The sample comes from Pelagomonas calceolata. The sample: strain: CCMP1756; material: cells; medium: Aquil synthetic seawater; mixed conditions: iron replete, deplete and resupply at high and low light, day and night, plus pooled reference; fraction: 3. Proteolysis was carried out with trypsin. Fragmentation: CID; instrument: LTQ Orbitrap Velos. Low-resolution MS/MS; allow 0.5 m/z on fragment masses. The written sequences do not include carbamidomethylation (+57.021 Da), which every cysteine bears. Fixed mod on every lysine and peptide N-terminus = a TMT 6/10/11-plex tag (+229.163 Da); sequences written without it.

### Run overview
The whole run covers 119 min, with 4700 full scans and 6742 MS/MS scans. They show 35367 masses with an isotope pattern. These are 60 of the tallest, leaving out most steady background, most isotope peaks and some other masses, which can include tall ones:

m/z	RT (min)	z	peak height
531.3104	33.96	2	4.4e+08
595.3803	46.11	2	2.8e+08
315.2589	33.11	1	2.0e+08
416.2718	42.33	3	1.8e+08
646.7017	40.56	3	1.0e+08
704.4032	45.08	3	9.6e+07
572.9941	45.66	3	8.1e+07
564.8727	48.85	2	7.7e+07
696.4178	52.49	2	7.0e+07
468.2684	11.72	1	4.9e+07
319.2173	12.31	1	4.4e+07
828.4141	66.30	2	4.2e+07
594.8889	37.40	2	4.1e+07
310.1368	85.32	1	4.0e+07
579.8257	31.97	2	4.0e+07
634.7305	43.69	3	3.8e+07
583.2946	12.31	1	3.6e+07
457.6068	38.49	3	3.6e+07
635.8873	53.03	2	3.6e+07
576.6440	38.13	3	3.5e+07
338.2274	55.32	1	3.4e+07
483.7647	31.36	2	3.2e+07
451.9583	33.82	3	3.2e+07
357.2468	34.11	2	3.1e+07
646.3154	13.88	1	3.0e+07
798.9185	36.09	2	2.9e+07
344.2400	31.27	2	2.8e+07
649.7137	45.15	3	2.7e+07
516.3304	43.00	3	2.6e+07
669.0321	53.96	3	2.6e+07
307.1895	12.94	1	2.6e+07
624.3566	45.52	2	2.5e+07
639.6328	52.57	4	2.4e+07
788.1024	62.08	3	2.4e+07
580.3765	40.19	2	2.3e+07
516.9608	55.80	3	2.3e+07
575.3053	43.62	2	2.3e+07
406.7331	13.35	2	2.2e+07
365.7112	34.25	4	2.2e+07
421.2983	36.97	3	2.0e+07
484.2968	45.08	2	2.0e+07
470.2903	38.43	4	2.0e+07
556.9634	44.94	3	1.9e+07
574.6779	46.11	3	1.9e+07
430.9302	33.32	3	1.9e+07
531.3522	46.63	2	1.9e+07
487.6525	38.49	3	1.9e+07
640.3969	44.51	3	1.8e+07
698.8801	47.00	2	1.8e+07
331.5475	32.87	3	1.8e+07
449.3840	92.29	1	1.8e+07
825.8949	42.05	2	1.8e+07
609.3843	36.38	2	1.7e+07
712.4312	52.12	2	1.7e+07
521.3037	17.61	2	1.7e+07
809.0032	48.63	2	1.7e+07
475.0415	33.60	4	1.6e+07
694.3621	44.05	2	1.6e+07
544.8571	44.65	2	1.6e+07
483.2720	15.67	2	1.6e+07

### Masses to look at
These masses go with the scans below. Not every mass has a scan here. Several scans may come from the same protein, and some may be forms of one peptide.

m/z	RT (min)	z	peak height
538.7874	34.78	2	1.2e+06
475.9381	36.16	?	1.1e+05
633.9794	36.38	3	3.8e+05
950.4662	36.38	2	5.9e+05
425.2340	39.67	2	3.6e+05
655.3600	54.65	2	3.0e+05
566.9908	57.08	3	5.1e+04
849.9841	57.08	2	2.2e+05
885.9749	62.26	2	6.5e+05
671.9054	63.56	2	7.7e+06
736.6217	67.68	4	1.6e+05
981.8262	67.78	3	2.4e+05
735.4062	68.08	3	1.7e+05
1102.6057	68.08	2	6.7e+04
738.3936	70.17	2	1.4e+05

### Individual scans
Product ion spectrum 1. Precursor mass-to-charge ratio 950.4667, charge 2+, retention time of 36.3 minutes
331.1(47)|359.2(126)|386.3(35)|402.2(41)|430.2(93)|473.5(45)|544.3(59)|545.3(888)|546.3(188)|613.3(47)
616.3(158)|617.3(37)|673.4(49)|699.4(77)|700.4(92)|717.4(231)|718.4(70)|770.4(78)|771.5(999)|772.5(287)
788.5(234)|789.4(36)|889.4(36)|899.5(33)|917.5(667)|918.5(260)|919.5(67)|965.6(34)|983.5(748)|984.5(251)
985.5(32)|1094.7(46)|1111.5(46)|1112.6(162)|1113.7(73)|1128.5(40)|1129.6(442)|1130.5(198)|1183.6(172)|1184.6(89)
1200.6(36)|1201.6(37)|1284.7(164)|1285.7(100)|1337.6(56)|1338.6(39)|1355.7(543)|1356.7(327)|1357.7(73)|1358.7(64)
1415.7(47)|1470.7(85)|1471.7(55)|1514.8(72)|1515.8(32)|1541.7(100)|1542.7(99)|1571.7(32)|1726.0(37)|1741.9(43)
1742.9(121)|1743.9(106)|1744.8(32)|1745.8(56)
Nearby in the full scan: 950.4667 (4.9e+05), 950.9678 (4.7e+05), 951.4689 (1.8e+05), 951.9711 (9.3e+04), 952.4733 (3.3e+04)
Peptide matches:
1. EADATAEPDASAGVGPGR - 99%
Fragment matches: 359.2 is b(1) | 386.3 is y(4) | 402.2 is a(2) | 430.2 is b(2) | 545.3 is b(3) | 546.3 is b(3) M+1 | 613.3 is y(7) | 616.3 is b(4) | 617.3 is b(4) M+1 | 699.4 is b(5)-H2O | 700.4 is y(8) | 717.4 is b(5) | 718.4 is b(5) M+1 | 770.4 is b(6)-H2O | 771.5 is y(9) | 772.5 is y(9) M+1 | 788.5 is b(6) | 789.4 is b(6) M+1 | 889.4 is a(7) | 899.5 is b(7)-H2O | 917.5 is b(7) | 918.5 is b(7) M+1 | 965.6 is y(11)-H2O | 983.5 is y(11) | 984.5 is y(11) M+1 | 1094.7 is y(12)-H2O | 1111.5 is b(9)-H2O | 1112.6 is y(12) | 1113.7 is y(12) M+1 | 1129.6 is b(9) | 1130.5 is b(9) M+1 | 1183.6 is y(13) | 1184.6 is y(13) M+1 | 1200.6 is b(10) | 1284.7 is y(14) | 1285.7 is y(14) M+1 | 1337.6 is y(15)-H2O | 1355.7 is y(15) | 1356.7 is y(15) M+1 | 1358.7 is b(12) | 1415.7 is b(13) | 1470.7 is y(16) | 1471.7 is y(16) M+1 | 1514.8 is b(14) | 1515.8 is b(14) M+1 | 1541.7 is y(17) | 1542.7 is y(17) M+1 | 1571.7 is b(15) | 1726.0 is b(17)

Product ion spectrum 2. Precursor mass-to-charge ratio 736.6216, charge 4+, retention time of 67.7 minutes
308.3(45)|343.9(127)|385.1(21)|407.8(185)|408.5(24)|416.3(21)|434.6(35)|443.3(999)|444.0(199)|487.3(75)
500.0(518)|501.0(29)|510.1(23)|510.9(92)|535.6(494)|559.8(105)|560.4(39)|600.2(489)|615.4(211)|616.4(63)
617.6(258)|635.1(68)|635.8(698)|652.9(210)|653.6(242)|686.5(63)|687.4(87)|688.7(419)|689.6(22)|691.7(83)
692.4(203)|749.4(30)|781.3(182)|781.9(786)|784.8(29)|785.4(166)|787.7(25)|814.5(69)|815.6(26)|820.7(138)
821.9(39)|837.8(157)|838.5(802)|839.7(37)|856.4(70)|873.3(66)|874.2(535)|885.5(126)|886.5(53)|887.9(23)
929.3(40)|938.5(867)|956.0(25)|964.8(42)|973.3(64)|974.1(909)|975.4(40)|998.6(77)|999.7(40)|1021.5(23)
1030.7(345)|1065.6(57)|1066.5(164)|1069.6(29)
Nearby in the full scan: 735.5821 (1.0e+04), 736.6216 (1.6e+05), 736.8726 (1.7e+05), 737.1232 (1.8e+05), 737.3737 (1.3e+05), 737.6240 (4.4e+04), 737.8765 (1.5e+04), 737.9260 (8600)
Peptide matches:
1. DAAQAQALAEALDAAADVPEEDRFAR - 99%
Fragment matches: 343.9 is b(5)²⁺ | 407.8 is b(6)²⁺ | 416.3 is b(2) | 487.3 is b(3) | 559.8 is y(9)²⁺ | 615.4 is b(4) | 616.4 is b(4) M+1 | 617.6 is y(10)²⁺ | 652.9 is y(11)²⁺ | 686.5 is b(5) | 687.4 is y(19)³⁺ | 688.7 is y(12)²⁺ | 749.4 is b(13)²⁺ | 781.3 is y(14)²⁺ | 814.5 is b(6) | 815.6 is b(6) M+1 | 820.7 is b(15)²⁺ | 837.8 is y(15)²⁺ or y(24)-H2O³⁺ | 885.5 is b(7) | 886.5 is b(7) M+1 | 998.6 is b(8) | 999.7 is b(8) M+1 | 1065.6 is y(20)²⁺ | 1069.6 is b(9)

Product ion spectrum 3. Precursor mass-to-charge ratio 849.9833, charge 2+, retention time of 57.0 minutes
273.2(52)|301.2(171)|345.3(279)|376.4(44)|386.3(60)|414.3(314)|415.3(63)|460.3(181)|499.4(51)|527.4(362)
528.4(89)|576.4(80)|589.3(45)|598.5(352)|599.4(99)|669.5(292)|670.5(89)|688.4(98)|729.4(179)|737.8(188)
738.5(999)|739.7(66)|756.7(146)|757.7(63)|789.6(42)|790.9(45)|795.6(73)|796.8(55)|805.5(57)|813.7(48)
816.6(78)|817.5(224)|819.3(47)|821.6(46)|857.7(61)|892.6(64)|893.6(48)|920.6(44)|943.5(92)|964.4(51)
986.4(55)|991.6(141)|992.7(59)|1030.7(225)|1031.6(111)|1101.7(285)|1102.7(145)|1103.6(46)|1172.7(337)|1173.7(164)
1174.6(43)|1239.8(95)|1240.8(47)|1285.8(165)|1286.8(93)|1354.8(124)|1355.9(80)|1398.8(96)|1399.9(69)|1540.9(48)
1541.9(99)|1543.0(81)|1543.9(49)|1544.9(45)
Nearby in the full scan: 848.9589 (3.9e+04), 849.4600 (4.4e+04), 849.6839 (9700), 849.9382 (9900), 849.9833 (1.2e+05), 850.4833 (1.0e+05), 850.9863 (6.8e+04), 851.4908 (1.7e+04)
Peptide matches:
1. ALLAASTPAVDDLGR - 99%
Fragment matches: 273.2 is a(1) | 301.2 is b(1) | 345.3 is y(3) | 386.3 is a(2) | 414.3 is b(2) | 415.3 is b(2) M+1 | 460.3 is y(4) | 499.4 is a(3) | 527.4 is b(3) | 528.4 is b(3) M+1 | 598.5 is b(4) | 599.4 is b(4) M+1 | 669.5 is b(5) | 670.5 is b(5) M+1 | 738.5 is b(6)-H2O | 739.7 is b(6)-H2O M+1 | 756.7 is b(6) | 757.7 is b(6) M+1 | 857.7 is b(7) | 943.5 is y(9) | 1030.7 is y(10) | 1031.6 is y(10) M+1 | 1101.7 is y(11) | 1102.7 is y(11) M+1 | 1172.7 is y(12) | 1173.7 is y(12) M+1 | 1239.8 is b(11) | 1240.8 is b(11) M+1 | 1285.8 is y(13) | 1286.8 is y(13) M+1 | 1354.8 is b(12) | 1355.9 is b(12) M+1 | 1398.8 is y(14) | 1399.9 is y(14) M+1

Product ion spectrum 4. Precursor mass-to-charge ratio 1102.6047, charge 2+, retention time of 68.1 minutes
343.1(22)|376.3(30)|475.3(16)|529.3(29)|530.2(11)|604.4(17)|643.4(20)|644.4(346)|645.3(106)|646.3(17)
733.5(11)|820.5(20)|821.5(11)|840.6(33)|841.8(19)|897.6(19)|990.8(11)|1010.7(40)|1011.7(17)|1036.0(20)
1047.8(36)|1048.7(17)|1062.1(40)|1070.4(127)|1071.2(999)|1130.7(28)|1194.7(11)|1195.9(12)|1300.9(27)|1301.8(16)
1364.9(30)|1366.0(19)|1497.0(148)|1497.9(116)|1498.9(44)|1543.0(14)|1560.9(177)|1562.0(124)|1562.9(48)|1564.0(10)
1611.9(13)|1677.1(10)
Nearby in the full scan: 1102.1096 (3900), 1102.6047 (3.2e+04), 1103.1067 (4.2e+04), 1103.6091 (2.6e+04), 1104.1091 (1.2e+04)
Peptide matches:
1. LWDPVGLM[Oxidation]GGLSEEVK - 99%
Fragment matches: 376.3 is y(1) | 529.3 is b(2) | 530.2 is b(2) M+1 | 644.4 is b(3) | 645.3 is b(3) M+1 | 733.5 is y(4) | 820.5 is y(5) | 821.5 is y(5) M+1 | 840.6 is b(5) | 841.8 is b(5) M+1 | 1010.7 is b(7) | 1011.7 is b(7) M+1 | 1047.8 is y(8) | 1048.7 is y(8) M+1 | 1364.9 is y(11) | 1366.0 is y(11) M+1 | 1560.9 is y(13) | 1562.0 is y(13) M+1

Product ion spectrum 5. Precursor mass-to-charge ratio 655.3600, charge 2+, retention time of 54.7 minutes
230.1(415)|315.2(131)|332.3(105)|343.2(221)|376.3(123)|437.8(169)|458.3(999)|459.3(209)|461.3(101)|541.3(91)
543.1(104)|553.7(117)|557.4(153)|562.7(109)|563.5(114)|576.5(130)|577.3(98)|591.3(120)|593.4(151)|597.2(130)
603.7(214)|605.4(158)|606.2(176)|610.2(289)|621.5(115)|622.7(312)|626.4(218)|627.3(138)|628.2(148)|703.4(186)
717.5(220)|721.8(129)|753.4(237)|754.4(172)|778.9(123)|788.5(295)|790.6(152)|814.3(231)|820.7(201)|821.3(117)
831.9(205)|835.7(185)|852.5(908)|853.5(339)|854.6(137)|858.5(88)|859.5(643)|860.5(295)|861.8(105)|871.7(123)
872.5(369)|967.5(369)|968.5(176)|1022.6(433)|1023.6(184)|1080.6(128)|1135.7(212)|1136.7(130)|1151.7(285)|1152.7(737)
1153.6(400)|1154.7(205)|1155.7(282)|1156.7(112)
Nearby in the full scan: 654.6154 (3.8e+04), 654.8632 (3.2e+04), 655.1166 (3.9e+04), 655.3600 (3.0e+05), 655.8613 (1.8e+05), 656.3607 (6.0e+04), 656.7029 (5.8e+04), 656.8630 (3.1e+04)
Peptide matches:
1. LDVCAAYLR - 98%
Fragment matches: 315.2 is a(1) | 343.2 is b(1) | 458.3 is b(2) | 459.3 is b(2) M+1 | 557.4 is b(3) | 593.4 is y(5) | 717.5 is b(4) | 753.4 is y(6) | 788.5 is b(5) | 852.5 is y(7) | 853.5 is y(7) M+1 | 859.5 is b(6) | 860.5 is b(6) M+1 | 967.5 is y(8) | 968.5 is y(8) M+1 | 1022.6 is b(7) | 1023.6 is b(7) M+1 | 1135.7 is b(8) | 1136.7 is b(8) M+1

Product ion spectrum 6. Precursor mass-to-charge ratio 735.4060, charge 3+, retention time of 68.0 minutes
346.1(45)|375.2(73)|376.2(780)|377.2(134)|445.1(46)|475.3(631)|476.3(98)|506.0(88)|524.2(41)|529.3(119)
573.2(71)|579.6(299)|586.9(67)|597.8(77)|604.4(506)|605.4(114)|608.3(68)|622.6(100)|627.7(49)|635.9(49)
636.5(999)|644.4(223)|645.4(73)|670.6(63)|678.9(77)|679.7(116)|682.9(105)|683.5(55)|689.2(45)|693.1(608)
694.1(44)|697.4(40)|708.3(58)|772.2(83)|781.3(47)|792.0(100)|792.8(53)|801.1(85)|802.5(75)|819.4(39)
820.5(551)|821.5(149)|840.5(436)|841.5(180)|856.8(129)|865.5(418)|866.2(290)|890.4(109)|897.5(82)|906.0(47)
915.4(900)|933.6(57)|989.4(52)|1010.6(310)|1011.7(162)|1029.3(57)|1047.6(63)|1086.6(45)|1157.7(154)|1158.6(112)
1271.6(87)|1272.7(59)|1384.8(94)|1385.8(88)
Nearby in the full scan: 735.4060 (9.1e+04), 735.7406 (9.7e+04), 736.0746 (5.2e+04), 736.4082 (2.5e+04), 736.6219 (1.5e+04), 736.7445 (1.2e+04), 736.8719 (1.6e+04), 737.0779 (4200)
Same neutral mass as scan 4, in a different charge state and at about the same time. Shared peaks include that scan's b(2), b(3), b(5), b(7), y(1), y(5) and y(8).
Peptide matches:
1. LWDPVGLM[Oxidation]GGLSEEVK - 99%
Fragment matches: 376.2 is y(1) | 377.2 is y(1) M+1 | 475.3 is y(2) | 476.3 is y(2) M+1 | 506.0 is b(7)²⁺ | 524.2 is y(8)²⁺ | 529.3 is b(2) | 579.6 is b(8)²⁺ | 597.8 is y(9)²⁺ | 604.4 is y(3) | 605.4 is y(3) M+1 | 636.5 is b(10)²⁺ | 644.4 is b(3) | 682.9 is y(11)²⁺ | 693.1 is b(11)²⁺ | 792.0 is b(13)-H2O²⁺ | 801.1 is b(13)²⁺ | 802.5 is y(5)-H2O | 820.5 is y(5) | 821.5 is y(5) M+1 | 840.5 is b(5) | 841.5 is b(5) M+1 | 865.5 is b(14)²⁺ | 897.5 is b(6) | 906.0 is b(15)-H2O²⁺ | 915.4 is b(15)²⁺ | 933.6 is y(6) | 1010.6 is b(7) | 1011.7 is b(7) M+1 | 1047.6 is y(8) | 1157.7 is b(8) | 1158.6 is b(8) M+1 | 1271.6 is b(10) | 1272.7 is b(10) M+1 | 1384.8 is b(11) | 1385.8 is b(11) M+1

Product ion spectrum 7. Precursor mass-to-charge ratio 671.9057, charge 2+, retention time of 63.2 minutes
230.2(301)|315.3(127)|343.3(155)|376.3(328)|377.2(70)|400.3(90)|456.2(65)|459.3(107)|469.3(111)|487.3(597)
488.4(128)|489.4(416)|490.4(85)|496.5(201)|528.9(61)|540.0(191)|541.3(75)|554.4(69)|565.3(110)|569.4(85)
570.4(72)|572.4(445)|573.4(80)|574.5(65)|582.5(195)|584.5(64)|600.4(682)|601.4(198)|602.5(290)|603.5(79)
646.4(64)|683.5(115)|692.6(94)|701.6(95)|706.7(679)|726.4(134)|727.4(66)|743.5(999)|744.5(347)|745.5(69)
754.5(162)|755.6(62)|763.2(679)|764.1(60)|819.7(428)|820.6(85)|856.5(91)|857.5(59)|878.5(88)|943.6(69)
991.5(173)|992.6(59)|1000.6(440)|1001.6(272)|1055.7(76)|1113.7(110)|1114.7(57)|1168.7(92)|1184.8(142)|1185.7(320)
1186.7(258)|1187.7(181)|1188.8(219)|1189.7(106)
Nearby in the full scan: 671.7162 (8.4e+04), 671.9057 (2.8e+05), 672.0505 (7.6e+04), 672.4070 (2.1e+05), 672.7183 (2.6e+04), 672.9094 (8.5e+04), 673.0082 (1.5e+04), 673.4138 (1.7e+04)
Peptide matches:
1. LGSIPGPFGLR - 99%
Fragment matches: 315.3 is a(1) | 343.3 is b(1) | 400.3 is b(2) | 459.3 is a(3) | 469.3 is b(3)-H2O | 487.3 is b(3) | 488.4 is b(3) M+1 | 572.4 is a(4) | 582.5 is b(4)-H2O | 600.4 is b(4) | 601.4 is b(4) M+1 | 646.4 is y(6) | 726.4 is y(7)-NH3 | 727.4 is y(7)-NH3 M+1 | 743.5 is y(7) | 744.5 is y(7) M+1 | 754.5 is b(6) | 755.6 is b(6) M+1 | 856.5 is y(8) | 857.5 is y(8) M+1 | 943.6 is y(9) | 1000.6 is y(10) | 1001.6 is y(10) M+1 | 1055.7 is b(9) | 1168.7 is b(10)

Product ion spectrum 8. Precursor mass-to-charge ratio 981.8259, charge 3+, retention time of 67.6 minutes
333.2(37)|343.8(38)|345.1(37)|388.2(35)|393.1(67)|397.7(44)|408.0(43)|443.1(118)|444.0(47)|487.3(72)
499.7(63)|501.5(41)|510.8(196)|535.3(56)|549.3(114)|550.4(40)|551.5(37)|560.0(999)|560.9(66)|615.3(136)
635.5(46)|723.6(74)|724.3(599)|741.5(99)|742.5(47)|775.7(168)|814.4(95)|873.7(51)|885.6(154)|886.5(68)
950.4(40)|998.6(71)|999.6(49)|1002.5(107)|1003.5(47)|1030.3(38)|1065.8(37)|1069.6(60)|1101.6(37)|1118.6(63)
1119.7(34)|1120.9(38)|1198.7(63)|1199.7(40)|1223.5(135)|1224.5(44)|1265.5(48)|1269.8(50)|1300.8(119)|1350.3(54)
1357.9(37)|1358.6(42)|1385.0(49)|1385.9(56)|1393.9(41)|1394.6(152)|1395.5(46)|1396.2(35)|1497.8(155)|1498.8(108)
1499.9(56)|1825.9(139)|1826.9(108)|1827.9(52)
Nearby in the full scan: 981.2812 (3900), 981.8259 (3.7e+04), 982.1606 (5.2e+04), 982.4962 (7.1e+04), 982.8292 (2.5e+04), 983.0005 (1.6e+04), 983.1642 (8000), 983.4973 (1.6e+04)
The same neutral mass as scan 2, in a different charge state and at about the same time. The peaks in common include scan 2's b(3), b(4), b(6), b(7), b(8), b(9), y(9)²⁺ and y(20)²⁺.
Peptide matches:
1. DAAQAQALAEALDAAADVPEEDRFAR - 99%
Fragment matches: 345.1 is b(1) | 388.2 is a(2) | 393.1 is y(3) | 487.3 is b(3) | 549.3 is y(4) | 550.4 is y(4) M+1 | 560.0 is y(9)²⁺ | 615.3 is b(4) | 724.3 is y(13)²⁺ | 814.4 is b(6) | 873.7 is y(16)²⁺ | 885.6 is b(7) | 886.5 is b(7) M+1 | 998.6 is b(8) | 999.6 is b(8) M+1 | 1002.5 is b(19)-H2O²⁺ or y(8)-NH3 | 1065.8 is y(20)²⁺ | 1069.6 is b(9) | 1101.6 is y(9)-NH3 | 1118.6 is y(9) | 1119.7 is y(9) M+1 | 1198.7 is b(10) | 1199.7 is b(10) M+1 | 1269.8 is b(11) | 1358.6 is y(12)-NH3 | 1497.8 is b(13) | 1498.8 is b(13) M+1 | 1825.9 is b(17) | 1826.9 is b(17) M+1

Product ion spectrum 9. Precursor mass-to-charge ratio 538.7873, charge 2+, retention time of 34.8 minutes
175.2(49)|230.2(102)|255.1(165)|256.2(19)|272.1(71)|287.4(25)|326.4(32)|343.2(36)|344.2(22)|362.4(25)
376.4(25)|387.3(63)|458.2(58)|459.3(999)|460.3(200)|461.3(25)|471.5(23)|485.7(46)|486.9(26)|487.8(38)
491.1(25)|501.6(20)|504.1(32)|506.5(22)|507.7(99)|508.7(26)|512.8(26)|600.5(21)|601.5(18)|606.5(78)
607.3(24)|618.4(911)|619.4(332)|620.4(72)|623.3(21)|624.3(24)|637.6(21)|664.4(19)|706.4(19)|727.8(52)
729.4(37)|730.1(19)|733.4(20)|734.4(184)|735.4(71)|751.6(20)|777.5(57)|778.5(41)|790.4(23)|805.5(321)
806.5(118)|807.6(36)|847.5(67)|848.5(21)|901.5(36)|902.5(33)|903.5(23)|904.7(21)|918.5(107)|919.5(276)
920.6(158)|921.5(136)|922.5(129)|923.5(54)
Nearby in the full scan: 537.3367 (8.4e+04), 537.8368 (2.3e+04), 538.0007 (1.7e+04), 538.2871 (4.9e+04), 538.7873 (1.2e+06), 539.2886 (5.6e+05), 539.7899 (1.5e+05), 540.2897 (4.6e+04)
Peptide matches:
1. GGDFQAPR - 99%
Fragment matches: 175.2 is y(1) | 255.1 is y(2)-NH3 | 287.4 is b(1) | 343.2 is y(3) | 459.3 is b(3) | 460.3 is b(3) M+1 | 606.5 is b(4) | 607.3 is b(4) M+1 | 618.4 is y(5) | 619.4 is y(5) M+1 | 733.4 is y(6) | 734.4 is b(5) | 735.4 is b(5) M+1 | 777.5 is a(6) | 790.4 is y(7) | 805.5 is b(6) | 806.5 is b(6) M+1 | 902.5 is b(7) | 903.5 is b(7) M+1

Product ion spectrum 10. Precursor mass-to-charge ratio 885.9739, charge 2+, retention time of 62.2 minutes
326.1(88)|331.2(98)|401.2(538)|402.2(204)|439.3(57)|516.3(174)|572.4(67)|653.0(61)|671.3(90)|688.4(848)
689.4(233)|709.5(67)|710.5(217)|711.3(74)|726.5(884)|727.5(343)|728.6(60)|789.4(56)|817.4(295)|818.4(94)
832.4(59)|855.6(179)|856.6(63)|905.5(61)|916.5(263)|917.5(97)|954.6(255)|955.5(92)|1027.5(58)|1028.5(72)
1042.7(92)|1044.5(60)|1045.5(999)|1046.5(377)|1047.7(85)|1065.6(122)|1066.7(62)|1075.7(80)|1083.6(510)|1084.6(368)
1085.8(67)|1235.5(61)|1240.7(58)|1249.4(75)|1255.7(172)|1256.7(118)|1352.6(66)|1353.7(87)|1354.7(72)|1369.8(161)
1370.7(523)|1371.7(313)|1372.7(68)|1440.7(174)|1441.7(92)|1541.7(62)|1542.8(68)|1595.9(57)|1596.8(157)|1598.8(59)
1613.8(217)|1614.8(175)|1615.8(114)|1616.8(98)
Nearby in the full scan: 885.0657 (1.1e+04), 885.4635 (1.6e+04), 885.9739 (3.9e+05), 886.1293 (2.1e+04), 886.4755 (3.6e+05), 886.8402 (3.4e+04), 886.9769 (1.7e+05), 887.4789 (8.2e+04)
Peptide matches:
1. TANGDEVEPLDLLR - 99%
Fragment matches: 331.2 is b(1) | 401.2 is y(3) | 402.2 is b(2) | 516.3 is y(4) or b(3) | 671.3 is b(5)-NH3 | 688.4 is b(5) | 689.4 is b(5) M+1 | 709.5 is y(6)-NH3 | 726.5 is y(6) | 727.5 is y(6) M+1 | 789.4 is a(6) | 817.4 is b(6) | 818.4 is b(6) M+1 | 855.6 is y(7) | 856.6 is y(7) M+1 | 916.5 is b(7) | 917.5 is b(7) M+1 | 954.6 is y(8) | 955.5 is y(8) M+1 | 1027.5 is b(8)-H2O | 1028.5 is b(8)-NH3 | 1045.5 is b(8) | 1046.5 is b(8) M+1 | 1065.6 is y(9)-H2O | 1066.7 is y(9)-H2O M+1 | 1083.6 is y(9) | 1084.6 is y(9) M+1 | 1255.7 is y(11) or b(10) | 1353.7 is b(11)-NH3 | 1354.7 is b(11)-NH3 M+1 | 1369.8 is y(12) | 1370.7 is b(11) | 1371.7 is b(11) M+1 | 1440.7 is y(13) | 1441.7 is y(13) M+1 | 1596.8 is b(13)

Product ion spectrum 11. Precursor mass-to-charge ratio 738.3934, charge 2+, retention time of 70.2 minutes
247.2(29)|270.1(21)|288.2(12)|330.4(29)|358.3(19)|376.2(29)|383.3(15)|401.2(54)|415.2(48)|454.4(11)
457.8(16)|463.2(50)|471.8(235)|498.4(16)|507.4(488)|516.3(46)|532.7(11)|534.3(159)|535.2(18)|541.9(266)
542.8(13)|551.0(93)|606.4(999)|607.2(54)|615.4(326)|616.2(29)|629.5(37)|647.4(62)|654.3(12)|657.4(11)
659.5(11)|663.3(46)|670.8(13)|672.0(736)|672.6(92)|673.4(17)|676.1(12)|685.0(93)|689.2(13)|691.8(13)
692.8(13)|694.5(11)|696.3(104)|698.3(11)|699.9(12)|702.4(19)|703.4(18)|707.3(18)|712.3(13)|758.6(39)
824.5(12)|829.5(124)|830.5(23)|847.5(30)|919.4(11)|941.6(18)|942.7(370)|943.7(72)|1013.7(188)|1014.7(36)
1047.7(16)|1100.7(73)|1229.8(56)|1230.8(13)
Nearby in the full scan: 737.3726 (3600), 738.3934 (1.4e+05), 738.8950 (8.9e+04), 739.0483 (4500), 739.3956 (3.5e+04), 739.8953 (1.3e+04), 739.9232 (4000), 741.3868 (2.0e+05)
Peptide matches:
1. QASLEAIASELD - 99%
Fragment matches: 247.2 is y(2) | 330.4 is a(1) | 376.2 is y(3) | 401.2 is a(2) | 463.2 is y(4) | 534.3 is y(5) | 535.2 is y(5) M+1 | 629.5 is b(4) | 647.4 is y(6) | 758.6 is b(5) | 829.5 is b(6) | 830.5 is b(6) M+1 | 847.5 is y(8) | 942.7 is b(7) | 943.7 is b(7) M+1 | 1013.7 is b(8) | 1014.7 is b(8) M+1 | 1100.7 is b(9) | 1229.8 is b(10) | 1230.8 is b(10) M+1

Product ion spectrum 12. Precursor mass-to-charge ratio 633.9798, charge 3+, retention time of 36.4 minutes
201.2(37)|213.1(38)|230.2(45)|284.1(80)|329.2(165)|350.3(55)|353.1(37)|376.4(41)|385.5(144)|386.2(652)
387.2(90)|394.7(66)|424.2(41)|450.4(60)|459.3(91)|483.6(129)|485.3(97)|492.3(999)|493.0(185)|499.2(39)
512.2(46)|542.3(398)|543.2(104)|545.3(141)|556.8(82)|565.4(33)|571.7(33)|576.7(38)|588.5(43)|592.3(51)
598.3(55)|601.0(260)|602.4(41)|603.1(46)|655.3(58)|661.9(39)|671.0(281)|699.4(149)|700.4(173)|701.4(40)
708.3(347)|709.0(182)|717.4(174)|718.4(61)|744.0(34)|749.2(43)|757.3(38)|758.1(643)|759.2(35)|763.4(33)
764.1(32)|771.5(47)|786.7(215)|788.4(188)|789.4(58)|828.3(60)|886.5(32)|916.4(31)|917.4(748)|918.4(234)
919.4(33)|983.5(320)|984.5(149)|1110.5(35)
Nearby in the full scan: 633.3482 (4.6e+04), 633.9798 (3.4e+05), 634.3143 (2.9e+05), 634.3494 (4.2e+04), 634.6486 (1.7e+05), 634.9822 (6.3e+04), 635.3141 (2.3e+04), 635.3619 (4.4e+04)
Same neutral mass as scan 1, at another charge and at about the same time. Shared peaks include scan 1's b(3), b(5), b(6), b(7), y(4), y(8) and y(11).
Peptide matches:
1. EADATAEPDASAGVGPGR - 99%
Fragment matches: 329.2 is y(3) | 386.2 is y(4) | 387.2 is y(4) M+1 | 459.3 is b(7)²⁺ | 485.3 is y(5) | 492.3 is y(11)²⁺ | 542.3 is y(6) | 543.2 is y(6) M+1 | 545.3 is b(3) | 556.8 is y(12)²⁺ | 565.4 is b(9)²⁺ | 598.3 is b(4)-H2O | 601.0 is b(10)²⁺ | 671.0 is b(12)-H2O²⁺ | 699.4 is b(5)-H2O or b(13)-H2O²⁺ | 700.4 is y(8) | 701.4 is y(8) M+1 | 708.3 is b(13)²⁺ | 717.4 is b(5) | 718.4 is b(5) M+1 | 758.1 is b(14)²⁺ | 786.7 is b(15)²⁺ | 788.4 is b(6) | 789.4 is b(6) M+1 | 886.5 is y(10) | 917.4 is b(7) | 918.4 is b(7) M+1 | 983.5 is y(11) | 984.5 is y(11) M+1

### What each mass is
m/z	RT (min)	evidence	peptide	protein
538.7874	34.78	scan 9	GGDFQAPR	C2H2-type domain-containing protein (A0A8J2SB26)
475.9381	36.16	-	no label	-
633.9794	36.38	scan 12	EADATAEPDASAGVGPGR	C2H2-type domain-containing protein (A0A8J2SB26)
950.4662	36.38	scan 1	EADATAEPDASAGVGPGR	C2H2-type domain-containing protein (A0A8J2SB26)
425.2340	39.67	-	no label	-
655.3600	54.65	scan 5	LDVCAAYLR	C2H2-type domain-containing protein (A0A8J2SB26)
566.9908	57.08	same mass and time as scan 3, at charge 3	ALLAASTPAVDDLGR	C2H2-type domain-containing protein (A0A8J2SB26)
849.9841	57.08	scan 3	ALLAASTPAVDDLGR	C2H2-type domain-containing protein (A0A8J2SB26)
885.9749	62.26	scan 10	TANGDEVEPLDLLR	C2H2-type domain-containing protein (A0A8J2SB26)
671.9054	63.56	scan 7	LGSIPGPFGLR	Plastid light harvesting protein (A0A8J2SF49)
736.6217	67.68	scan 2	DAAQAQALAEALDAAADVPEEDRFAR	C2H2-type domain-containing protein (A0A8J2SB26)
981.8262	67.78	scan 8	DAAQAQALAEALDAAADVPEEDRFAR	C2H2-type domain-containing protein (A0A8J2SB26)
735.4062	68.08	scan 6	LWDPVGLM[Oxidation]GGLSEEVK	Plastid light harvesting protein (A0A8J2SF49)
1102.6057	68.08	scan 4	LWDPVGLM[Oxidation]GGLSEEVK	Plastid light harvesting protein (A0A8J2SF49)
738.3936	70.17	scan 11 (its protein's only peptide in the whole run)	QASLEAIASELD	Hexose transporter 1 (A0A7S3ZJE3) (rests on one peptide)

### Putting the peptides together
- Scans 1, 2, 3, 5, 8, 9, 10 and 12: 6 peptides of C2H2-type domain-containing protein (PECAL_2P15390, A0A8J2SB26). These scans cover residues 287-301, 328-353, 373-381, 494-511 and 608-629 of its 714 residues.
- Scans 4, 6 and 7: 2 peptides of Plastid light harvesting protein (PECAL_3P08720, A0A8J2SF49). These scans cover residues 146-172 of its 210 residues.